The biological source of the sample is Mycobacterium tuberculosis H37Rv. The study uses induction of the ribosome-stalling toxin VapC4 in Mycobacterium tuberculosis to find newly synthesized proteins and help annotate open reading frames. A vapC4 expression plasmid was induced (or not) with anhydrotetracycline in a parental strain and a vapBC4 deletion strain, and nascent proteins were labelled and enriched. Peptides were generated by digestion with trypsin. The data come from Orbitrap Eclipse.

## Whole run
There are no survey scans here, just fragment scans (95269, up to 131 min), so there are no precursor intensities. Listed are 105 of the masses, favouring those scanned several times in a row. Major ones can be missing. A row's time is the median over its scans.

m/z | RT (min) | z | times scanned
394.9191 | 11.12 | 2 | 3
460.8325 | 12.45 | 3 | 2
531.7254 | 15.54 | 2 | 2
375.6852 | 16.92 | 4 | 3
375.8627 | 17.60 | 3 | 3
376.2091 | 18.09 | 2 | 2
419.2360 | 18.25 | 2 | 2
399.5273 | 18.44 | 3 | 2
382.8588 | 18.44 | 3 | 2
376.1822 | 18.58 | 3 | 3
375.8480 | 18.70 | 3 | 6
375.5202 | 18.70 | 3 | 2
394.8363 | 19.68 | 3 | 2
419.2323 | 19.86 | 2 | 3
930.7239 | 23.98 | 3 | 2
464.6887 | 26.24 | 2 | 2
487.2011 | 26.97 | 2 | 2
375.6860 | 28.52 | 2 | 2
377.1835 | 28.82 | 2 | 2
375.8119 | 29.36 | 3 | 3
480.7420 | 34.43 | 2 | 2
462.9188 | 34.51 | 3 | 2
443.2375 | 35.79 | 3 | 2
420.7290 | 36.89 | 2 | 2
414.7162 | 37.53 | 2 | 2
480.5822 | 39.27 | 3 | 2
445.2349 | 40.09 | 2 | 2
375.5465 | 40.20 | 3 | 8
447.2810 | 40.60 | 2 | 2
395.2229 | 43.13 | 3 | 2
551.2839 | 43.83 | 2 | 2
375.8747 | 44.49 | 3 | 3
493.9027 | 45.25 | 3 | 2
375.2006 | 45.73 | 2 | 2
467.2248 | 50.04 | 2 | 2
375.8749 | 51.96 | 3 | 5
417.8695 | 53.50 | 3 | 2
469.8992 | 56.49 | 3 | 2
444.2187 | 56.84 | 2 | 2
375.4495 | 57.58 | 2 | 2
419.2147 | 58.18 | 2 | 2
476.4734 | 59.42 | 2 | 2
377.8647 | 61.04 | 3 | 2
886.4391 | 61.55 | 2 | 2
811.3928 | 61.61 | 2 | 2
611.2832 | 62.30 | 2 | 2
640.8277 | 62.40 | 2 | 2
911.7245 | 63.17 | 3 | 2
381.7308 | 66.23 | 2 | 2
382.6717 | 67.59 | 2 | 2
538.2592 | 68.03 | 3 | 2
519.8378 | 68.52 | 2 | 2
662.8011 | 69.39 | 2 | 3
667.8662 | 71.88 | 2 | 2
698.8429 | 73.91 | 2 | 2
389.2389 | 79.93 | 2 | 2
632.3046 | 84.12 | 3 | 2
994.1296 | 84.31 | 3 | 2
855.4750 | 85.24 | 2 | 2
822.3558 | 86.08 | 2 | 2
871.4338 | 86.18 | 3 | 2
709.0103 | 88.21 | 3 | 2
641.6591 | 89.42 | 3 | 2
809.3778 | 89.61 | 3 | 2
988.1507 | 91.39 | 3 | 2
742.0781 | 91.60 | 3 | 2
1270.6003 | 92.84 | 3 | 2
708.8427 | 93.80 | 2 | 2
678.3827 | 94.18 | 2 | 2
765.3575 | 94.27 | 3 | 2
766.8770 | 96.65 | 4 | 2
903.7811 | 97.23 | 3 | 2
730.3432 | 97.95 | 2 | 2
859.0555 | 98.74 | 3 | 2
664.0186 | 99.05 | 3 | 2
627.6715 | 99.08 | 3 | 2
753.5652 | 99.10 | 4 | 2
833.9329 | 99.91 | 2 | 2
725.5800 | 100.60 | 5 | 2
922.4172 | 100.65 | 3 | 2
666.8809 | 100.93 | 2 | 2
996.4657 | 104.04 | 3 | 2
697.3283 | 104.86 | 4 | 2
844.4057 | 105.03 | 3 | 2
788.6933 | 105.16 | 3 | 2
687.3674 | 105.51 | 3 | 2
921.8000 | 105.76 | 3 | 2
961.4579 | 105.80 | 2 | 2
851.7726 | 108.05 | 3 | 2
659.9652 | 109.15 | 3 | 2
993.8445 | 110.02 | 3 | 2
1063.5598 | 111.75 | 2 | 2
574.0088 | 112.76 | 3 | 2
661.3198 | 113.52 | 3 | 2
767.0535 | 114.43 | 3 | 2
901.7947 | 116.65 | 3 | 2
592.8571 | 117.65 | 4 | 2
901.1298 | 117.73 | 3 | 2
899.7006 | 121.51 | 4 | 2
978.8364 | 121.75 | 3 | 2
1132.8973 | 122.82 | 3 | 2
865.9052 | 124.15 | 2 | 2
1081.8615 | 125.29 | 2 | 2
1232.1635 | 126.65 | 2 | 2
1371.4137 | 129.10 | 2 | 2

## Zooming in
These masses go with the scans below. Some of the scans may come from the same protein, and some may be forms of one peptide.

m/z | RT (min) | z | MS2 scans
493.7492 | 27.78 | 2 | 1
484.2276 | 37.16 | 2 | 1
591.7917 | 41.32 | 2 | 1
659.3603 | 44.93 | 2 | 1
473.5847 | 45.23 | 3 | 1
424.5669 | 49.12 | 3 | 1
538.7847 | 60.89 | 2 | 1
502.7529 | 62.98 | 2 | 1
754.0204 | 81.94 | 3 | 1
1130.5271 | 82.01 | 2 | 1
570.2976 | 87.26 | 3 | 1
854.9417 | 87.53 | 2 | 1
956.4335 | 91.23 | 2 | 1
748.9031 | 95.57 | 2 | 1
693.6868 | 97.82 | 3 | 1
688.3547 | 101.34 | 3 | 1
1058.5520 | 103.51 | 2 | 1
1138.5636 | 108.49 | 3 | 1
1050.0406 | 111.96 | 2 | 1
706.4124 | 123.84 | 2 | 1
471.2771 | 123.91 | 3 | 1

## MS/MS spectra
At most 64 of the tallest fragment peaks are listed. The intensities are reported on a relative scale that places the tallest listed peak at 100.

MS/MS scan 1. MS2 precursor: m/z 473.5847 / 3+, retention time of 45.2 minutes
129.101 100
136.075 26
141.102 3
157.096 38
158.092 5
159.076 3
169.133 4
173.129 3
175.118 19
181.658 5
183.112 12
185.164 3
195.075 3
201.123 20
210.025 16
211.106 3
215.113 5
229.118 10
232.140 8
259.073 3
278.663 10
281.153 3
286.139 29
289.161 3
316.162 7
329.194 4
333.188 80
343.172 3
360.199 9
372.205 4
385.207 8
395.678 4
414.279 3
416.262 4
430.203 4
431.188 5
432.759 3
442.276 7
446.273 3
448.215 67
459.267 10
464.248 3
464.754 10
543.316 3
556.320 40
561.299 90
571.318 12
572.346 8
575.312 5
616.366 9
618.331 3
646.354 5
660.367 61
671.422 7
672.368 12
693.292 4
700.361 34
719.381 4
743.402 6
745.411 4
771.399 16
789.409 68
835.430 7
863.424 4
Candidates, best first:
1. RTAIEEYPVQGR: confident, 99%
What each peak is:
129.101 100 none
136.075 26 immonium Y
141.102 3 none
157.096 38 none
158.092 5 y1-NH3
159.076 3 none
169.133 4 none
173.129 3 none
175.118 19 y1
181.658 5 none
183.112 12 none
185.164 3 none
195.075 3 none
201.123 20 none
210.025 16 none
211.106 3 none
215.113 5 y2-NH3
229.118 10 none
232.140 8 y2
259.073 3 none
278.663 10 y5^2
281.153 3 none
286.139 29 none
289.161 3 none
316.162 7 none
329.194 4 b3
333.188 80 none
343.172 3 y3-NH3
360.199 9 y3
372.205 4 none
385.207 8 none
395.678 4 none
414.279 3 a4
416.262 4 none
430.203 4 none
431.188 5 none
432.759 3 none
442.276 7 b4
446.273 3 none
448.215 67 none
459.267 10 y4
464.248 3 none
464.754 10 none
543.316 3 none
556.320 40 y5
561.299 90 none
571.318 12 b5
572.346 8 none
575.312 5 none
616.366 9 none
618.331 3 none
646.354 5 none
660.367 61 none
671.422 7 none
672.368 12 a6
693.292 4 none
700.361 34 b6
719.381 4 y6
743.402 6 none
745.411 4 none
771.399 16 none
789.409 68 none
835.430 7 a7
863.424 4 b7
Probable co-eluting peptide: GVEVIDTGR (2+, m/z 473.25): 157.096 (b2) | 286.139 (b3) | 333.188 (y3) | 385.207 (b4) | 448.215 (y4) | 561.299 (y5) | 660.367 (y6) | 789.409 (y7)

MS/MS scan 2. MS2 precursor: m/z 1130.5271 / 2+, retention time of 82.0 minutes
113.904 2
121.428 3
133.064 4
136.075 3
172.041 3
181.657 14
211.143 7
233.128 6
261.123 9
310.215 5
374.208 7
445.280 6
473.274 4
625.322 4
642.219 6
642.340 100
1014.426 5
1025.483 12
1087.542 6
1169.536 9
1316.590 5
Candidates, best first:
1. YPLVDGQGNFGSPGNDPPAAMR: probable, 90%
What each peak is:
113.904 2 none
121.428 3 none
133.064 4 none
136.075 3 immonium Y
172.041 3 none
181.657 14 none
211.143 7 PL internal
233.128 6 a2
261.123 9 b2
310.215 5 PLV internal
374.208 7 b3
445.280 6 a4
473.274 4 b4
625.322 4 none
642.219 6 none
642.340 100 y6
1014.426 5 none
1025.483 12 y10
1087.542 6 none
1169.536 9 y12
1316.590 5 y13

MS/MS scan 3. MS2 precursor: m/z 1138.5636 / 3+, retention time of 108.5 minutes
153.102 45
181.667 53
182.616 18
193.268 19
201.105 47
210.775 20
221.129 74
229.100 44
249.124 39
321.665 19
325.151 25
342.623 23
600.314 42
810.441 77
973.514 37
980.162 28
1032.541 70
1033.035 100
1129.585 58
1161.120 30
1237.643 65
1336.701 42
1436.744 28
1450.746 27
Candidates, best first: unknown

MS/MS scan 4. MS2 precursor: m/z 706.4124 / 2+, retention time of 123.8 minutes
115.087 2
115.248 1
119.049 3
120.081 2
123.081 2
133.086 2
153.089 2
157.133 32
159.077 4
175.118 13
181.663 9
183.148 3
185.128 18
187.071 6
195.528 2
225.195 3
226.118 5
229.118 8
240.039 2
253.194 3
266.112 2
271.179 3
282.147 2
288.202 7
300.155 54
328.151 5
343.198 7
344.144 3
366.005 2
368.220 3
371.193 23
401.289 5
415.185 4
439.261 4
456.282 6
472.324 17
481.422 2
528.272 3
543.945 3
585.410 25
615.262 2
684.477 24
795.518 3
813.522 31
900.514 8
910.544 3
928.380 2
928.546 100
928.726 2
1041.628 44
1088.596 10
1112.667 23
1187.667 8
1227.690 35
Candidates, best first:
1. ALDALDEVIALIR: confident, 99%
What each peak is:
115.087 2 none
115.248 1 none
119.049 3 none
120.081 2 none
123.081 2 none
133.086 2 none
153.089 2 none
157.133 32 a2
159.077 4 DA-CO internal
175.118 13 y1
181.663 9 none
183.148 3 none
185.128 18 b2
187.071 6 DA internal
195.528 2 none
225.195 3 none
226.118 5 none
229.118 8 LD internal
240.039 2 none
253.194 3 none
266.112 2 none
271.179 3 y2-NH3
282.147 2 b3-H2O
288.202 7 y2
300.155 54 b3
328.151 5 none
343.198 7 a4
344.144 3 DEV internal
366.005 2 none
368.220 3 none
371.193 23 b4
401.289 5 y3
415.185 4 DALD internal
439.261 4 none
456.282 6 none
472.324 17 y4
481.422 2 none
528.272 3 none
543.945 3 none
585.410 25 y5
615.262 2 none
684.477 24 y6
795.518 3 none
813.522 31 y7
900.514 8 none
910.544 3 y8-H2O
928.380 2 none
928.546 100 y8
928.726 2 none
1041.628 44 y9
1088.596 10 none
1112.667 23 y10
1187.667 8 none
1227.690 35 y11

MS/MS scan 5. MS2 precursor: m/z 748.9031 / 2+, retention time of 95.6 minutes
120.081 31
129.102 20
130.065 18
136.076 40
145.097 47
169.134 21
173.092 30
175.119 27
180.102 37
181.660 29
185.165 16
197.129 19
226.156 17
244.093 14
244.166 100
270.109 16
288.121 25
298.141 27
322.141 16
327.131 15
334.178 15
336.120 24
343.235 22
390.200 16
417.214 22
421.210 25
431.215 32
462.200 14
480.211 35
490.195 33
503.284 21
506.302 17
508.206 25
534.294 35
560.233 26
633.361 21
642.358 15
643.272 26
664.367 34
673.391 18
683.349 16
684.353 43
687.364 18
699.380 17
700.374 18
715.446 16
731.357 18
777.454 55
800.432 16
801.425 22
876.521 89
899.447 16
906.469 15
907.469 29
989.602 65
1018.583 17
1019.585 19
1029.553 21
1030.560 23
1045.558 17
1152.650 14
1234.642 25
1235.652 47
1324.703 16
Candidates, best first:
1. TADGYIVISAYVPK: confident, 99%
What each peak is:
120.081 31 none
129.102 20 y1-H2O
130.065 18 none
136.076 40 immonium Y
145.097 47 a2
169.134 21 VP-CO internal
173.092 30 b2
175.119 27 none
180.102 37 none
181.660 29 none
185.165 16 none
197.129 19 VP internal
226.156 17 y2-H2O
244.093 14 ADG internal
244.166 100 y2
270.109 16 b3-H2O
288.121 25 b3
298.141 27 none
322.141 16 SAY internal
327.131 15 b4-H2O
334.178 15 GYI internal
336.120 24 DGY internal
343.235 22 y3
390.200 16 none
417.214 22 none
421.210 25 SAYV internal
431.215 32 none
462.200 14 none
480.211 35 a5
490.195 33 b5-H2O
503.284 21 none
506.302 17 y4
508.206 25 b5
534.294 35 none
560.233 26 none
633.361 21 none
642.358 15 none
643.272 26 none
664.367 34 y6
673.391 18 none
683.349 16 none
684.353 43 none
687.364 18 none
699.380 17 none
700.374 18 none
715.446 16 none
731.357 18 none
777.454 55 y7
800.432 16 none
801.425 22 none
876.521 89 y8
899.447 16 none
906.469 15 none
907.469 29 none
989.602 65 y9
1018.583 17 none
1019.585 19 none
1029.553 21 none
1030.560 23 none
1045.558 17 none
1152.650 14 none
1234.642 25 none
1235.652 47 none
1324.703 16 y12

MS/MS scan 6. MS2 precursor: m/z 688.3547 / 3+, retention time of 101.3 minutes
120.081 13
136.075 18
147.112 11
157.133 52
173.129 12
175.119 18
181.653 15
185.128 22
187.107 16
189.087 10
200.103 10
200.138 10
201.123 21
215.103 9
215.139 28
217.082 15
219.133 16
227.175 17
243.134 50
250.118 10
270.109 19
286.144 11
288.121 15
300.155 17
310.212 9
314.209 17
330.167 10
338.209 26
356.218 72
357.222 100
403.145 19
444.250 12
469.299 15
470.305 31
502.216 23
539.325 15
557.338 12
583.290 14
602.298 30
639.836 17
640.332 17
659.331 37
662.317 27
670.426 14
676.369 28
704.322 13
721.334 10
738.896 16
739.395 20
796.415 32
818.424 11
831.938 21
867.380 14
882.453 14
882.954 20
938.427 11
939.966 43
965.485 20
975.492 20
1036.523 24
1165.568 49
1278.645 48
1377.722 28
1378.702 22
Candidates, best first:
1. LADTADVVLEAFRPGTMEK: confident, 99%
What each peak is:
120.081 13 immonium F
136.075 18 none
147.112 11 y1
157.133 52 a2
173.129 12 none
175.119 18 none
181.653 15 none
185.128 22 b2
187.107 16 none
189.087 10 none
200.103 10 none
200.138 10 none
201.123 21 none
215.103 9 none
215.139 28 none
217.082 15 none
219.133 16 none
227.175 17 none
243.134 50 none
250.118 10 none
270.109 19 ADT-H2O internal
286.144 11 none
288.121 15 ADT internal
300.155 17 b3
310.212 9 none
314.209 17 none
330.167 10 none
338.209 26 none
356.218 72 none
357.222 100 none
403.145 19 DTAD internal
444.250 12 none
469.299 15 none
470.305 31 none
502.216 23 none
539.325 15 none
557.338 12 none
583.290 14 y10^2
602.298 30 none
639.836 17 y11^2
640.332 17 none
659.331 37 none
662.317 27 y6
670.426 14 none
676.369 28 none
704.322 13 none
721.334 10 none
738.896 16 y13^2
739.395 20 y13^2 iso1
796.415 32 y14^2
818.424 11 y7
831.938 21 y15^2
867.380 14 none
882.453 14 y16^2
882.954 20 y16^2 iso1
938.427 11 none
939.966 43 y17^2
965.485 20 y8
975.492 20 y18^2
1036.523 24 y9
1165.568 49 y10
1278.645 48 y11
1377.722 28 y12
1378.702 22 none

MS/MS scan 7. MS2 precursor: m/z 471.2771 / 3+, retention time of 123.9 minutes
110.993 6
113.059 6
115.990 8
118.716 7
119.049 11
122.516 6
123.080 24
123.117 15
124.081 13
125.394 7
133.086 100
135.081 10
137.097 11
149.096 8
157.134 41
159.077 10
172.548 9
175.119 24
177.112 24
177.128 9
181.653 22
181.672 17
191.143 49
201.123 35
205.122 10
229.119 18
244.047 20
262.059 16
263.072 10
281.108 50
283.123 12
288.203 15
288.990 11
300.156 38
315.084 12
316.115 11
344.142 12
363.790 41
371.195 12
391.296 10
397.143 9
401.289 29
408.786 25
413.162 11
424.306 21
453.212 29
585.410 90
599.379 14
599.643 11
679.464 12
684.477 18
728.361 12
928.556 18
Same neutral mass as scan 4, in a different charge state and at about the same time. Shared peaks include scan 4's b3, b4, y1, y2, y3, y5, y6 and y8.
Candidates, best first:
1. ALDALDEVIALIR: confident, 99%
What each peak is:
110.993 6 none
113.059 6 none
115.990 8 none
118.716 7 none
119.049 11 none
122.516 6 none
123.080 24 none
123.117 15 none
124.081 13 none
125.394 7 none
133.086 100 none
135.081 10 none
137.097 11 none
149.096 8 none
157.134 41 a2
159.077 10 none
172.548 9 none
175.119 24 y1
177.112 24 none
177.128 9 none
181.653 22 none
181.672 17 none
191.143 49 none
201.123 35 none
205.122 10 none
229.119 18 none
244.047 20 none
262.059 16 none
263.072 10 none
281.108 50 none
283.123 12 none
288.203 15 y2
288.990 11 none
300.156 38 b3
315.084 12 none
316.115 11 none
344.142 12 none
363.790 41 none
371.195 12 b4
391.296 10 none
397.143 9 none
401.289 29 y3
408.786 25 none
413.162 11 none
424.306 21 none
453.212 29 none
585.410 90 y5
599.379 14 none
599.643 11 none
679.464 12 none
684.477 18 y6
728.361 12 none
928.556 18 y8

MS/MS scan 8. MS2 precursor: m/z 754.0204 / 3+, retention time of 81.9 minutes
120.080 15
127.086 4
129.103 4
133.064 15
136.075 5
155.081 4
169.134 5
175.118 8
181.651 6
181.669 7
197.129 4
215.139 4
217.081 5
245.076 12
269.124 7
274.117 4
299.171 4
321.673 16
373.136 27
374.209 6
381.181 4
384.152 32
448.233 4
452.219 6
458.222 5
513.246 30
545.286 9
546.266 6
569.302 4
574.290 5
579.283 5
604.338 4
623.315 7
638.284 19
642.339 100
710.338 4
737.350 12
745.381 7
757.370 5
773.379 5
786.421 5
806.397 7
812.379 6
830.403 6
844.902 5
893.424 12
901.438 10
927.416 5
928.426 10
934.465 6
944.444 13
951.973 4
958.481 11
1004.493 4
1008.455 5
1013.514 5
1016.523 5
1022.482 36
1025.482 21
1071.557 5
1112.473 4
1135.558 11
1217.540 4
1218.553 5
Same neutral mass as scan 2, in a different charge state and at about the same time. Recurring here: that scan's b3, y6 and y10.
Candidates, best first:
1. YPLVDGQGNFGSPGNDPPAAMR: confident, 99%
What each peak is:
120.080 15 immonium F
127.086 4 PG-CO internal
129.103 4 none
133.064 15 none
136.075 5 immonium Y
155.081 4 PG internal
169.134 5 none
175.118 8 y1
181.651 6 none
181.669 7 none
197.129 4 none
215.139 4 none
217.081 5 none
245.076 12 none
269.124 7 PGN internal
274.117 4 none
299.171 4 none
321.673 16 y6^2
373.136 27 none
374.209 6 b3
381.181 4 none
384.152 32 PGND internal
448.233 4 y4
452.219 6 none
458.222 5 none
513.246 30 y10^2
545.286 9 y5
546.266 6 none
569.302 4 none
574.290 5 none
579.283 5 none
604.338 4 none
623.315 7 none
638.284 19 none
642.339 100 y6
710.338 4 none
737.350 12 none
745.381 7 none
757.370 5 y7
773.379 5 b7
786.421 5 none
806.397 7 none
812.379 6 none
830.403 6 b8
844.902 5 none
893.424 12 none
901.438 10 none
927.416 5 b9-NH3
928.426 10 y9
934.465 6 none
944.444 13 b9
951.973 4 none
958.481 11 none
1004.493 4 none
1008.455 5 y10-NH3
1013.514 5 none
1016.523 5 none
1022.482 36 none
1025.482 21 y10
1071.557 5 none
1112.473 4 none
1135.558 11 none
1217.540 4 none
1218.553 5 b12-NH3

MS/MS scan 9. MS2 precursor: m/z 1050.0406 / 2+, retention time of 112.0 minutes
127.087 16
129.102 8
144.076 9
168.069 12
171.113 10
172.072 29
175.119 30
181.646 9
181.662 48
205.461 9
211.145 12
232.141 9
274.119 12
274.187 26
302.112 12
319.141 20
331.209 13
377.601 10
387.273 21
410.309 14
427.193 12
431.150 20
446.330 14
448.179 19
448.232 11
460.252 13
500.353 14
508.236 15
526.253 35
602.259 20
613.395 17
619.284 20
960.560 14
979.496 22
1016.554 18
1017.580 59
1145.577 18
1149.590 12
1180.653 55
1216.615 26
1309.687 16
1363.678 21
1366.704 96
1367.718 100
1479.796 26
Candidates, best first:
1. [Gln->pyro-Glu]-QVVDTPLFAENDLTLEVGR: confident, 99%
What each peak is:
127.087 16 none
129.102 8 none
144.076 9 none
168.069 12 none
171.113 10 none
172.072 29 none
175.119 30 y1
181.646 9 none
181.662 48 none
205.461 9 none
211.145 12 none
232.141 9 y2
274.119 12 none
274.187 26 none
302.112 12 none
319.141 20 none
331.209 13 y3
377.601 10 none
387.273 21 none
410.309 14 none
427.193 12 none
431.150 20 none
446.330 14 none
448.179 19 none
448.232 11 none
460.252 13 y4
500.353 14 none
508.236 15 b5-H2O
526.253 35 b5
602.259 20 none
613.395 17 none
619.284 20 none
960.560 14 none
979.496 22 none
1016.554 18 none
1017.580 59 none
1145.577 18 y10
1149.590 12 none
1180.653 55 none
1216.615 26 y11
1309.687 16 none
1363.678 21 y12
1366.704 96 none
1367.718 100 none
1479.796 26 none

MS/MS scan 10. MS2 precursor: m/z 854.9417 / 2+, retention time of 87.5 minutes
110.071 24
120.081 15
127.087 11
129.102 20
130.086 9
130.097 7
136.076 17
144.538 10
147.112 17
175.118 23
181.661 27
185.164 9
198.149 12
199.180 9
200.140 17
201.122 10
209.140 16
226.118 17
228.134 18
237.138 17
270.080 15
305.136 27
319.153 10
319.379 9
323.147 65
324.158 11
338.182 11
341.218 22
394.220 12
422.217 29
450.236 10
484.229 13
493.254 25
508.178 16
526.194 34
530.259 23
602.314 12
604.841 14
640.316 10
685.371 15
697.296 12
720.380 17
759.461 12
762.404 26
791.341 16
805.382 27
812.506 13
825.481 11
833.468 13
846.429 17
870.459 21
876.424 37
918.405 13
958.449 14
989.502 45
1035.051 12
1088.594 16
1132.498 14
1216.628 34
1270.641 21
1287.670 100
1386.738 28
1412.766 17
Candidates, best first:
1. GQHVANLLAFQPEER: confident, 99%
What each peak is:
110.071 24 immonium H
120.081 15 immonium F
127.087 11 none
129.102 20 none
130.086 9 none
130.097 7 none
136.076 17 none
144.538 10 none
147.112 17 none
175.118 23 y1
181.661 27 none
185.164 9 none
198.149 12 none
199.180 9 none
200.140 17 NL-CO internal
201.122 10 none
209.140 16 none
226.118 17 QP internal
228.134 18 NL internal
237.138 17 none
270.080 15 none
305.136 27 b3-H2O
319.153 10 none
319.379 9 none
323.147 65 b3
324.158 11 none
338.182 11 none
341.218 22 NLL internal
394.220 12 a4
422.217 29 b4
450.236 10 none
484.229 13 none
493.254 25 b5
508.178 16 none
526.194 34 none
530.259 23 y4
602.314 12 none
604.841 14 none
640.316 10 none
685.371 15 none
697.296 12 none
720.380 17 b7
759.461 12 none
762.404 26 y13^2
791.341 16 none
805.382 27 y6
812.506 13 none
825.481 11 none
833.468 13 b8
846.429 17 p-NH3^2
870.459 21 none
876.424 37 y7
918.405 13 none
958.449 14 none
989.502 45 y8
1035.051 12 none
1088.594 16 none
1132.498 14 none
1216.628 34 y10
1270.641 21 y11-NH3
1287.670 100 y11
1386.738 28 y12
1412.766 17 none

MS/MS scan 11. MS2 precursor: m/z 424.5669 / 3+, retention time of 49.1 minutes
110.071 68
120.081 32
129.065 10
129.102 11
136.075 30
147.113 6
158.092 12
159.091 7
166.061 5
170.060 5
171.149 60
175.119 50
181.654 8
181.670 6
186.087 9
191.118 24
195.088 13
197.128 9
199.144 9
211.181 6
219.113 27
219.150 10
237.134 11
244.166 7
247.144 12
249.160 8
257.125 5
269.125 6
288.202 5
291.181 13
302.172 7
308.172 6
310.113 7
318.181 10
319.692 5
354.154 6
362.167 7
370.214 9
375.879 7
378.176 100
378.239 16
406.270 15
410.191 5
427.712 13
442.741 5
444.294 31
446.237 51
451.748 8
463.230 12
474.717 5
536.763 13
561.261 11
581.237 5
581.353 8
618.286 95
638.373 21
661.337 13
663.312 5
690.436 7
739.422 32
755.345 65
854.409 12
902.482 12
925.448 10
Candidates, best first:
1. AGQLYTGHGVIR: confident, 99%
What each peak is:
110.071 68 immonium H
120.081 32 none
129.065 10 b2
129.102 11 none
136.075 30 immonium Y
147.113 6 none
158.092 12 y1-NH3
159.091 7 none
166.061 5 none
170.060 5 none
171.149 60 none
175.119 50 y1
181.654 8 none
181.670 6 none
186.087 9 none
191.118 24 none
195.088 13 none
197.128 9 none
199.144 9 none
211.181 6 none
219.113 27 none
219.150 10 none
237.134 11 none
244.166 7 none
247.144 12 none
249.160 8 none
257.125 5 b3
269.125 6 none
288.202 5 y2
291.181 13 y5^2
302.172 7 none
308.172 6 none
310.113 7 none
318.181 10 none
319.692 5 y6^2
354.154 6 none
362.167 7 none
370.214 9 b4
375.879 7 none
378.176 100 none
378.239 16 none
406.270 15 none
410.191 5 none
427.712 13 none
442.741 5 y8-H2O^2
444.294 31 y4
446.237 51 none
451.748 8 y8^2
463.230 12 none
474.717 5 none
536.763 13 none
561.261 11 none
581.237 5 none
581.353 8 y5
618.286 95 none
638.373 21 y6
661.337 13 none
663.312 5 none
690.436 7 none
739.422 32 y7
755.345 65 none
854.409 12 none
902.482 12 y8
925.448 10 none
Probable co-eluting peptide: VVFAVHGDAAER (3+, m/z 424.22): 199.144 (b2) | 446.237 (y4) | 561.261 (y5) | 618.286 (y6) | 755.345 (y7) | 854.409 (y8) | 925.448 (y9)

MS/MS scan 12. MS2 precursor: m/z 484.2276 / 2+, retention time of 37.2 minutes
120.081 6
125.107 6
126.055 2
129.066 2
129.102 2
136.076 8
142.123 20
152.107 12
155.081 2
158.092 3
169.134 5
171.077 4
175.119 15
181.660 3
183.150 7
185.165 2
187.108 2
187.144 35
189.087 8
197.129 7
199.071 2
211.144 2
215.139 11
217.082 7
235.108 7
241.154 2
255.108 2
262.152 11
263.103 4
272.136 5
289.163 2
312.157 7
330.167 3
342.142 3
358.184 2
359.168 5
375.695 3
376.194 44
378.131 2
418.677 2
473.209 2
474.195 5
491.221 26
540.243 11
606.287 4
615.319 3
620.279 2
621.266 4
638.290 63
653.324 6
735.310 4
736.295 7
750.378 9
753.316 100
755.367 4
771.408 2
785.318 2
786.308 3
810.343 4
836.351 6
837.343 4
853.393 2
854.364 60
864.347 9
Candidates, best first:
1. LTDFDSNR: confident, 99%
What each peak is:
120.081 6 immonium F
125.107 6 none
126.055 2 none
129.066 2 none
129.102 2 none
136.076 8 none
142.123 20 none
152.107 12 none
155.081 2 none
158.092 3 y1-NH3
169.134 5 none
171.077 4 none
175.119 15 y1
181.660 3 none
183.150 7 none
185.165 2 none
187.108 2 none
187.144 35 a2
189.087 8 TD-CO internal
197.129 7 b2-H2O
199.071 2 TD-H2O internal
211.144 2 none
215.139 11 b2
217.082 7 TD internal
235.108 7 DF-CO internal
241.154 2 none
255.108 2 none
262.152 11 none
263.103 4 DF internal
272.136 5 y2-NH3
289.163 2 y2
312.157 7 b3-H2O
330.167 3 b3
342.142 3 none
358.184 2 y3-H2O
359.168 5 y3-NH3
375.695 3 none
376.194 44 y3
378.131 2 DFD internal
418.677 2 y7-H2O^2
473.209 2 y4-H2O
474.195 5 y4-NH3
491.221 26 y4
540.243 11 none
606.287 4 none
615.319 3 none
620.279 2 y5-H2O
621.266 4 y5-NH3
638.290 63 y5
653.324 6 none
735.310 4 y6-H2O
736.295 7 y6-NH3
750.378 9 none
753.316 100 y6
755.367 4 none
771.408 2 none
785.318 2 none
786.308 3 none
810.343 4 none
836.351 6 y7-H2O
837.343 4 y7-NH3
853.393 2 none
854.364 60 y7
864.347 9 none

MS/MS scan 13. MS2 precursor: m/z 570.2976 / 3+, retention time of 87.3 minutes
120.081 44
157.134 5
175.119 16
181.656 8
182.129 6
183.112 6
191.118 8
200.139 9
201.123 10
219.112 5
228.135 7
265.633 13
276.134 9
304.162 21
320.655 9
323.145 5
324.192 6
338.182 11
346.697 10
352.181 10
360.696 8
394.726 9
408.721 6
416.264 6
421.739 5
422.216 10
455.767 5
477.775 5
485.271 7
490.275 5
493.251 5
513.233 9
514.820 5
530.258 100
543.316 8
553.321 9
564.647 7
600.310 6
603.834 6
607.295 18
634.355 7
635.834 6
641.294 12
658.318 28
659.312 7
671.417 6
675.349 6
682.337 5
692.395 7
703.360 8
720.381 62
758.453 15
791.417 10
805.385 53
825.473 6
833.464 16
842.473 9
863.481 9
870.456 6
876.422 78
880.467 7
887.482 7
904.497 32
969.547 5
Same neutral mass as scan 10, in a different charge state and at about the same time. Recurring here: scan 10's b4, b5, b7, b8, y1, y4, y6 and y7.
Candidates, best first:
1. GQHVANLLAFQPEER: confident, 99%
What each peak is:
120.081 44 immonium F
157.134 5 none
175.119 16 y1
181.656 8 none
182.129 6 none
183.112 6 none
191.118 8 AF-CO internal
200.139 9 NL-CO internal
201.123 10 none
219.112 5 AF internal
228.135 7 NL internal
265.633 13 y4^2
276.134 9 FQ internal
304.162 21 y2
320.655 9 y5-H2O^2
323.145 5 b3
324.192 6 none
338.182 11 none
346.697 10 none
352.181 10 b7-NH3^2
360.696 8 b7^2
394.726 9 none
408.721 6 b8-NH3^2
416.264 6 none
421.739 5 none
422.216 10 b4
455.767 5 none
477.775 5 none
485.271 7 none
490.275 5 none
493.251 5 b5
513.233 9 y4-NH3
514.820 5 none
530.258 100 y4
543.316 8 none
553.321 9 none
564.647 7 none
600.310 6 y10-NH3^2
603.834 6 none
607.295 18 b6
634.355 7 none
635.834 6 y11-NH3^2
641.294 12 y5-NH3
658.318 28 y5
659.312 7 none
671.417 6 none
675.349 6 none
682.337 5 none
692.395 7 none
703.360 8 b13^2
720.381 62 b7
758.453 15 none
791.417 10 none
805.385 53 y6
825.473 6 none
833.464 16 b8
842.473 9 none
863.481 9 none
870.456 6 none
876.422 78 y7
880.467 7 none
887.482 7 b9-NH3
904.497 32 b9
969.547 5 none

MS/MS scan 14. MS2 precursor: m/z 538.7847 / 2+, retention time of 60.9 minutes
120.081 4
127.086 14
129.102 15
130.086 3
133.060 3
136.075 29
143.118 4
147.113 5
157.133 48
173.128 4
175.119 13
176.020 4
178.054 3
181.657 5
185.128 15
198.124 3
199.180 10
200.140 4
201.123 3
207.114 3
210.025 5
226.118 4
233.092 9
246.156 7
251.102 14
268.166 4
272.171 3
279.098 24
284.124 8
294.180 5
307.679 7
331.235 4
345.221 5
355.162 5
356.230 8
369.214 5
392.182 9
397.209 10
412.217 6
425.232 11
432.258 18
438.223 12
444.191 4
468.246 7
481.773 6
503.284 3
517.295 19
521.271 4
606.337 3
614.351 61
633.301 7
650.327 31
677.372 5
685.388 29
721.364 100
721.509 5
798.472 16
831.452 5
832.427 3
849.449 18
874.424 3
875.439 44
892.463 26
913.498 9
Candidates, best first:
1. YDIAPGEIAK: confident, 99%
What each peak is:
120.081 4 none
127.086 14 none
129.102 15 y1-H2O
130.086 3 y1-NH3
133.060 3 none
136.075 29 immonium Y
143.118 4 none
147.113 5 y1
157.133 48 none
173.128 4 none
175.119 13 none
176.020 4 none
178.054 3 none
181.657 5 none
185.128 15 none
198.124 3 none
199.180 10 none
200.140 4 y2-H2O
201.123 3 y2-NH3
207.114 3 none
210.025 5 none
226.118 4 APG internal
233.092 9 none
246.156 7 none
251.102 14 a2
268.166 4 none
272.171 3 none
279.098 24 b2
284.124 8 PGE internal
294.180 5 none
307.679 7 y6^2
331.235 4 y3
345.221 5 none
355.162 5 APGE internal
356.230 8 none
369.214 5 none
392.182 9 b3
397.209 10 DIAP internal
412.217 6 none
425.232 11 none
432.258 18 none
438.223 12 none
444.191 4 none
468.246 7 PGEIA internal
481.773 6 none
503.284 3 none
517.295 19 y5
521.271 4 none
606.337 3 none
614.351 61 y6
633.301 7 none
650.327 31 none
677.372 5 none
685.388 29 y7
721.364 100 none
721.509 5 none
798.472 16 y8
831.452 5 none
832.427 3 none
849.449 18 none
874.424 3 none
875.439 44 none
892.463 26 none
913.498 9 y9

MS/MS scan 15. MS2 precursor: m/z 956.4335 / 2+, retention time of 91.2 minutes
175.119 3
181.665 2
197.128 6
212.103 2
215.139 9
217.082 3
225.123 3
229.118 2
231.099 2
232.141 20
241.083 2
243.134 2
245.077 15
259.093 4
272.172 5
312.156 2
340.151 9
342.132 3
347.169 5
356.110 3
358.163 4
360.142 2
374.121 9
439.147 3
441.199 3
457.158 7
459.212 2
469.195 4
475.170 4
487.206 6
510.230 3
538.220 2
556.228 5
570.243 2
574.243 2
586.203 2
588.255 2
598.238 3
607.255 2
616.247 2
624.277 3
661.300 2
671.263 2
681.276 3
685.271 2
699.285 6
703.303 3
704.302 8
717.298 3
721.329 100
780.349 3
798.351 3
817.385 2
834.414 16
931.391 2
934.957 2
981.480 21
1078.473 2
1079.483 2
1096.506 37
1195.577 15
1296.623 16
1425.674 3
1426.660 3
Candidates, best first:
1. EIDEETVDFIPNYDGR: confident, 99%
What each peak is:
175.119 3 y1
181.665 2 none
197.128 6 none
212.103 2 PN internal
215.139 9 a2
217.082 3 DE-CO internal
225.123 3 b2-H2O
229.118 2 ID internal
231.099 2 ET internal
232.141 20 y2
241.083 2 EE-H2O internal
243.134 2 b2
245.077 15 DE internal
259.093 4 EE internal
272.172 5 none
312.156 2 none
340.151 9 b3-H2O
342.132 3 EET-H2O internal
347.169 5 y3
356.110 3 DEE-H2O internal
358.163 4 b3
360.142 2 EET internal
374.121 9 DEE internal
439.147 3 none
441.199 3 none
457.158 7 none
459.212 2 a4
469.195 4 b4-H2O
475.170 4 DEET internal
487.206 6 b4
510.230 3 y4
538.220 2 none
556.228 5 none
570.243 2 none
574.243 2 none
586.203 2 none
588.255 2 a5
598.238 3 b5-H2O
607.255 2 y5-NH3
616.247 2 b5
624.277 3 y5
661.300 2 none
671.263 2 none
681.276 3 none
685.271 2 none
699.285 6 b6-H2O
703.303 3 none
704.302 8 y6-NH3
717.298 3 b6
721.329 100 y6
780.349 3 none
798.351 3 b7-H2O
817.385 2 y7-NH3
834.414 16 y7
931.391 2 b8
934.957 2 none
981.480 21 y8
1078.473 2 b9
1079.483 2 y9-NH3
1096.506 37 y9
1195.577 15 y10
1296.623 16 y11
1425.674 3 y12
1426.660 3 none

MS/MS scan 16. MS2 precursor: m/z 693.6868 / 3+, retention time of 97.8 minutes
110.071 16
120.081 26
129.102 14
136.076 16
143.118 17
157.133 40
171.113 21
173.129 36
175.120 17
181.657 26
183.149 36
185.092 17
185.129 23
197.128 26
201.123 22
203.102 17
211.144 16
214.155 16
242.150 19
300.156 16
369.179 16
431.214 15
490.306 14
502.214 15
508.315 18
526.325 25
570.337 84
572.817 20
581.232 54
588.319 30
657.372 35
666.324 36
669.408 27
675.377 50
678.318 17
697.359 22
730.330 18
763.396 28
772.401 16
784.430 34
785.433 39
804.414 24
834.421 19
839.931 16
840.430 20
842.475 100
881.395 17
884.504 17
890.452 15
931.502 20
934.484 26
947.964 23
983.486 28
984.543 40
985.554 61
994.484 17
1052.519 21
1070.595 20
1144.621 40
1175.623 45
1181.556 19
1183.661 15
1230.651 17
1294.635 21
Relative to scan 6, the neutral mass is about 16.00 Da heavier. Recurring here: scan 6's b2 and b3. Moved by the same mass: that scan's y6 to 678.318, y7 to 834.421, y9 to 1052.519, y10 to 1181.556, y11 to 1294.635.
Candidates, best first:
1. LADTADVVLEAFRPGTM[Oxidation]EK: confident, 99%
What each peak is:
110.071 16 none
120.081 26 immonium F
129.102 14 y1-H2O
136.076 16 none
143.118 17 none
157.133 40 a2
171.113 21 none
173.129 36 none
175.120 17 none
181.657 26 none
183.149 36 none
185.092 17 none
185.129 23 b2
197.128 26 none
201.123 22 none
203.102 17 none
211.144 16 none
214.155 16 none
242.150 19 none
300.156 16 b3
369.179 16 none
431.214 15 none
490.306 14 none
502.214 15 none
508.315 18 none
526.325 25 none
570.337 84 none
572.817 20 none
581.232 54 none
588.319 30 none
657.372 35 none
666.324 36 none
669.408 27 none
675.377 50 none
678.318 17 y6
697.359 22 y12^2
730.330 18 none
763.396 28 none
772.401 16 none
784.430 34 none
785.433 39 none
804.414 24 y14^2
834.421 19 y7
839.931 16 y15^2
840.430 20 y15^2 iso1
842.475 100 none
881.395 17 none
884.504 17 none
890.452 15 y16^2
931.502 20 none
934.484 26 none
947.964 23 y17^2
983.486 28 y18^2
984.543 40 none
985.554 61 none
994.484 17 none
1052.519 21 y9
1070.595 20 none
1144.621 40 none
1175.623 45 none
1181.556 19 y10
1183.661 15 none
1230.651 17 y11-CH4SO
1294.635 21 y11
Probable co-eluting peptide: VAAAGFDTM[Oxidation]LVTVDVPVAGAR (3+, m/z 692.70): 171.113 (b2) | 175.120 (y1) | 242.150 (b3) | 570.337 (y6) | 669.408 (y7) | 784.430 (y8) | 984.543 (y10)

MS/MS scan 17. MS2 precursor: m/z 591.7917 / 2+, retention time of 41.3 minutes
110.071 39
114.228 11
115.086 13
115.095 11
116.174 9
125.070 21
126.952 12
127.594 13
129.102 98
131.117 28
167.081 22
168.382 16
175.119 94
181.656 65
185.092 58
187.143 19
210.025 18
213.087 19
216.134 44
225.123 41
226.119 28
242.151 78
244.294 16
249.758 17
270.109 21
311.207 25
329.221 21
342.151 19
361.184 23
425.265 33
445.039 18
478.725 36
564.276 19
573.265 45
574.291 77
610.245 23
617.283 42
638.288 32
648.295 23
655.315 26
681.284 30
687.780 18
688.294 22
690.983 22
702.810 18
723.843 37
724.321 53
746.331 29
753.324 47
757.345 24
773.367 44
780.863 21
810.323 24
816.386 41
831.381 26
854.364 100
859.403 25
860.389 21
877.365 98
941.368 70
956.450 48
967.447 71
Relative to scan 12, this peptide measures about 215.13 Da heavier. Shared peaks include that scan's y1, y5 and y7.
Candidates, best first:
1. SKLTDFDSNR: confident, 99%
What each peak is:
110.071 39 none
114.228 11 none
115.086 13 none
115.095 11 none
116.174 9 none
125.070 21 none
126.952 12 none
127.594 13 none
129.102 98 none
131.117 28 none
167.081 22 none
168.382 16 none
175.119 94 y1
181.656 65 none
185.092 58 none
187.143 19 none
210.025 18 none
213.087 19 none
216.134 44 b2
225.123 41 none
226.119 28 none
242.151 78 none
244.294 16 none
249.758 17 none
270.109 21 none
311.207 25 b3-H2O
329.221 21 b3
342.151 19 none
361.184 23 none
425.265 33 none
445.039 18 none
478.725 36 none
564.276 19 none
573.265 45 none
574.291 77 none
610.245 23 none
617.283 42 none
638.288 32 y5
648.295 23 none
655.315 26 none
681.284 30 none
687.780 18 none
688.294 22 none
690.983 22 none
702.810 18 none
723.843 37 none
724.321 53 none
746.331 29 none
753.324 47 none
757.345 24 none
773.367 44 none
780.863 21 none
810.323 24 none
816.386 41 none
831.381 26 none
854.364 100 y7
859.403 25 none
860.389 21 none
877.365 98 none
941.368 70 none
956.450 48 none
967.447 71 y8
Probable co-eluting peptide: IQMEAAGM[Oxidation]C[Carbamidomethyl]R (2+, m/z 591.76): 242.151 (b2) | 610.245 (y5) | 681.284 (y6) | 810.323 (y7) | 941.368 (y8)

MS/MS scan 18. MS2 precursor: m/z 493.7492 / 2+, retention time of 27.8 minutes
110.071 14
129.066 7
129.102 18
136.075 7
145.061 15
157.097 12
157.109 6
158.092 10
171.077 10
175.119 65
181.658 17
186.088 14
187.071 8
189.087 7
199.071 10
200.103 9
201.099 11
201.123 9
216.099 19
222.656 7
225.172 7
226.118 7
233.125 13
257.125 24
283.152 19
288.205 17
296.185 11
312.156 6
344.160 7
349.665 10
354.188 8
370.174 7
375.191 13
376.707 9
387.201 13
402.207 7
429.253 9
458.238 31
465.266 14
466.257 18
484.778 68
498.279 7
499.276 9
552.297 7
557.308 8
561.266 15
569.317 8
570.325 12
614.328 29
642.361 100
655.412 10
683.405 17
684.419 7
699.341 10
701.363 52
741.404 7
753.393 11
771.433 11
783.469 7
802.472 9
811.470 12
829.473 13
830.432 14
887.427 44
Candidates, best first:
1. VGESGVAPDR: confident, 99%
What each peak is:
110.071 14 none
129.066 7 none
129.102 18 a2
136.075 7 none
145.061 15 none
157.097 12 b2
157.109 6 y1-H2O
158.092 10 y1-NH3
171.077 10 none
175.119 65 y1
181.658 17 none
186.088 14 none
187.071 8 none
189.087 7 none
199.071 10 none
200.103 9 none
201.099 11 none
201.123 9 none
216.099 19 none
222.656 7 none
225.172 7 none
226.118 7 none
233.125 13 none
257.125 24 none
283.152 19 none
288.205 17 none
296.185 11 none
312.156 6 none
344.160 7 none
349.665 10 none
354.188 8 none
370.174 7 y3-NH3
375.191 13 none
376.707 9 none
387.201 13 y3
402.207 7 none
429.253 9 none
458.238 31 y4
465.266 14 none
466.257 18 none
484.778 68 none
498.279 7 none
499.276 9 none
552.297 7 none
557.308 8 y5
561.266 15 none
569.317 8 none
570.325 12 none
614.328 29 y6
642.361 100 none
655.412 10 none
683.405 17 none
684.419 7 none
699.341 10 none
701.363 52 y7
741.404 7 none
753.393 11 none
771.433 11 none
783.469 7 none
802.472 9 none
811.470 12 none
829.473 13 none
830.432 14 none
887.427 44 y9

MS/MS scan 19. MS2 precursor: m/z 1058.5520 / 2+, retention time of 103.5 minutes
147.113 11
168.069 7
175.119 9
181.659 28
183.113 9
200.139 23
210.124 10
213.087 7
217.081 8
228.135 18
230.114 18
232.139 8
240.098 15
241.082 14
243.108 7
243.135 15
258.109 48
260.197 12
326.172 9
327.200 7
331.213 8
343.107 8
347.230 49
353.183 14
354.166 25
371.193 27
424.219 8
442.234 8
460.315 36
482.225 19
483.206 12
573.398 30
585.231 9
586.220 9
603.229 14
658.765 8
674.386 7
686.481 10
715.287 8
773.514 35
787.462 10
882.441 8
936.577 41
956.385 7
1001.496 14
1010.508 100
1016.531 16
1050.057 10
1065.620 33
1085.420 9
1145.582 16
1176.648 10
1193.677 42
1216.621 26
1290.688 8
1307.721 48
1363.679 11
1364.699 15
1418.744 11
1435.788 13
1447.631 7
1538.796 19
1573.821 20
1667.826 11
Relative to scan 9, the neutral mass is about 17.02 Da heavier. The peaks in common include that scan's y1, y2, y3, y10, y11 and y12.
Candidates, best first:
1. QVVDTPLFAENDLTLEVGR: confident, 99%
What each peak is:
147.113 11 none
168.069 7 none
175.119 9 y1
181.659 28 none
183.113 9 none
200.139 23 a2
210.124 10 b2-H2O
213.087 7 none
217.081 8 none
228.135 18 b2
230.114 18 none
232.139 8 y2
240.098 15 none
241.082 14 none
243.108 7 none
243.135 15 none
258.109 48 none
260.197 12 none
326.172 9 none
327.200 7 b3
331.213 8 y3
343.107 8 none
347.230 49 none
353.183 14 none
354.166 25 none
371.193 27 none
424.219 8 b4-H2O
442.234 8 b4
460.315 36 none
482.225 19 none
483.206 12 none
573.398 30 none
585.231 9 none
586.220 9 none
603.229 14 none
658.765 8 none
674.386 7 y6
686.481 10 none
715.287 8 none
773.514 35 none
787.462 10 y7
882.441 8 none
936.577 41 none
956.385 7 none
1001.496 14 none
1010.508 100 none
1016.531 16 y9
1050.057 10 p-NH3^2
1065.620 33 none
1085.420 9 none
1145.582 16 y10
1176.648 10 none
1193.677 42 none
1216.621 26 y11
1290.688 8 none
1307.721 48 none
1363.679 11 y12
1364.699 15 none
1418.744 11 none
1435.788 13 none
1447.631 7 none
1538.796 19 none
1573.821 20 y14
1667.826 11 none

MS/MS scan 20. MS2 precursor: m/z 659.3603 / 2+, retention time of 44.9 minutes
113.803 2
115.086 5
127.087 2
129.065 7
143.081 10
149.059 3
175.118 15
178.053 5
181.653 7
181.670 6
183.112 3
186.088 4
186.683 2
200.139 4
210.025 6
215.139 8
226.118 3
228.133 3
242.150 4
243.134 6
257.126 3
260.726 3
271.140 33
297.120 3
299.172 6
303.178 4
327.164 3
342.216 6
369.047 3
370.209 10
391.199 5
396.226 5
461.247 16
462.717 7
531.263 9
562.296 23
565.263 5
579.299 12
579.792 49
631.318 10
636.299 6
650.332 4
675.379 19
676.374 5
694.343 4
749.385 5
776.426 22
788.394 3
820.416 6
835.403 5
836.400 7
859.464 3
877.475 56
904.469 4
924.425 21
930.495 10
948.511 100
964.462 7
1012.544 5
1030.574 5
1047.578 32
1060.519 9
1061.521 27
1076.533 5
Candidates, best first:
1. AAQVATTLTGTQR: confident, 99%
What each peak is:
113.803 2 none
115.086 5 a2
127.087 2 none
129.065 7 none
143.081 10 b2
149.059 3 none
175.118 15 y1
178.053 5 none
181.653 7 none
181.670 6 none
183.112 3 none
186.088 4 none
186.683 2 none
200.139 4 QV-CO internal
210.025 6 none
215.139 8 TL internal
226.118 3 none
228.133 3 QV internal
242.150 4 none
243.134 6 none
257.126 3 none
260.726 3 none
271.140 33 b3
297.120 3 none
299.172 6 AQV internal
303.178 4 y2
327.164 3 none
342.216 6 a4
369.047 3 none
370.209 10 b4
391.199 5 none
396.226 5 none
461.247 16 y4
462.717 7 none
531.263 9 none
562.296 23 y5
565.263 5 none
579.299 12 none
579.792 49 none
631.318 10 none
636.299 6 none
650.332 4 none
675.379 19 y6
676.374 5 none
694.343 4 none
749.385 5 none
776.426 22 y7
788.394 3 none
820.416 6 none
835.403 5 none
836.400 7 none
859.464 3 y8-H2O
877.475 56 y8
904.469 4 none
924.425 21 none
930.495 10 y9-H2O
948.511 100 y9
964.462 7 none
1012.544 5 none
1030.574 5 none
1047.578 32 y10
1060.519 9 none
1061.521 27 none
1076.533 5 none

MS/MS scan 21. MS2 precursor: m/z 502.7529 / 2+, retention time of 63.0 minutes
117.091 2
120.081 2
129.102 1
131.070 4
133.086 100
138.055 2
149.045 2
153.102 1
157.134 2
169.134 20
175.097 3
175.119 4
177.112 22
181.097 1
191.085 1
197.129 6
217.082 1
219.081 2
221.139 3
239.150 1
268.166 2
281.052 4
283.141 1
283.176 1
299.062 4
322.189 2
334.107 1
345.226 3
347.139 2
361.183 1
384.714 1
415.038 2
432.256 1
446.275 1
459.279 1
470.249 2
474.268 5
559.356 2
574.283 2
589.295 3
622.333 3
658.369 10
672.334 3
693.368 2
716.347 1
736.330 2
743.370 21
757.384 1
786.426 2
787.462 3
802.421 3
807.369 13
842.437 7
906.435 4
Candidates, best first:
1. M[Oxidation]AQPWSLR: probable, 90%
What each peak is:
117.091 2 none
120.081 2 none
129.102 1 none
131.070 4 none
133.086 100 none
138.055 2 none
149.045 2 none
153.102 1 none
157.134 2 none
169.134 20 none
175.097 3 none
175.119 4 y1
177.112 22 none
181.097 1 none
191.085 1 a2
197.129 6 none
217.082 1 none
219.081 2 b2
221.139 3 none
239.150 1 none
268.166 2 none
281.052 4 none
283.141 1 b3-CH4SO
283.176 1 none
299.062 4 none
322.189 2 none
334.107 1 none
345.226 3 none
347.139 2 b3
361.183 1 none
384.714 1 y6-H2O^2
415.038 2 none
432.256 1 none
446.275 1 none
459.279 1 none
470.249 2 none
474.268 5 none
559.356 2 none
574.283 2 none
589.295 3 none
622.333 3 none
658.369 10 y5
672.334 3 none
693.368 2 none
716.347 1 none
736.330 2 none
743.370 21 none
757.384 1 none
786.426 2 y6
787.462 3 none
802.421 3 none
807.369 13 none
842.437 7 none
906.435 4 none

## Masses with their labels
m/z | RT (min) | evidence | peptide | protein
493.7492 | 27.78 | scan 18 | VGESGVAPDR | mutA
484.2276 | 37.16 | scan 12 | LTDFDSNR | gyrA
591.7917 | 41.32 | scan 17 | SKLTDFDSNR | gyrA
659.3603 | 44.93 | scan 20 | AAQVATTLTGTQR | Rv3282
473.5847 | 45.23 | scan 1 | RTAIEEYPVQGR | gyrA
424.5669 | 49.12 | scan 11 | AGQLYTGHGVIR | Rv3282
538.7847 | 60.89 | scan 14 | YDIAPGEIAK | Rv0492c
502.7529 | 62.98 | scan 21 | M[Oxidation]AQPWSLR | gyrA
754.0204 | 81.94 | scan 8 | YPLVDGQGNFGSPGNDPPAAMR | gyrA
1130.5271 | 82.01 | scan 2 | YPLVDGQGNFGSPGNDPPAAMR | gyrA
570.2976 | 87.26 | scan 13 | GQHVANLLAFQPEER | gyrA
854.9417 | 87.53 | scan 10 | GQHVANLLAFQPEER | gyrA
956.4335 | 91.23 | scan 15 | EIDEETVDFIPNYDGR | gyrA
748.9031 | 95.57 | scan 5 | TADGYIVISAYVPK | Rv3272
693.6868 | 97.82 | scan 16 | LADTADVVLEAFRPGTM[Oxidation]EK | Rv3272
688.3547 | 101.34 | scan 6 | LADTADVVLEAFRPGTMEK | Rv3272
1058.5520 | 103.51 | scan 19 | QVVDTPLFAENDLTLEVGR | Rv3272
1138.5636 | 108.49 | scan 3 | unknown | -
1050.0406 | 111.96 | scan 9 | [Gln->pyro-Glu]-QVVDTPLFAENDLTLEVGR | Rv3272
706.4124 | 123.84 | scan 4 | ALDALDEVIALIR | gyrA
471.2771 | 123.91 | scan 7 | ALDALDEVIALIR | gyrA

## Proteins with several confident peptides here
- Scans 1, 2, 4, 7, 8, 10, 12, 13, 15, 17 and 21: 8 peptides of DNA gyrase subunit A (gyrA, P9WG47). These scans cover residues 99-128, 144-159, 397-409, 593-607, 635-644 and 734-745 of its 838 residues.
- Scans 5, 6, 9, 16 and 19: 3 peptides of Probable fatty acyl-CoA transferase Rv3272 (Rv3272, P96877). These scans cover residues 92-110, 256-269 and 337-355 of its 394 residues.
- Scans 11 and 20: 2 peptides of Nucleoside triphosphate pyrophosphatase (Rv3282, P9WK27). These scans cover residues 58-70 and 112-123 of its 222 residues.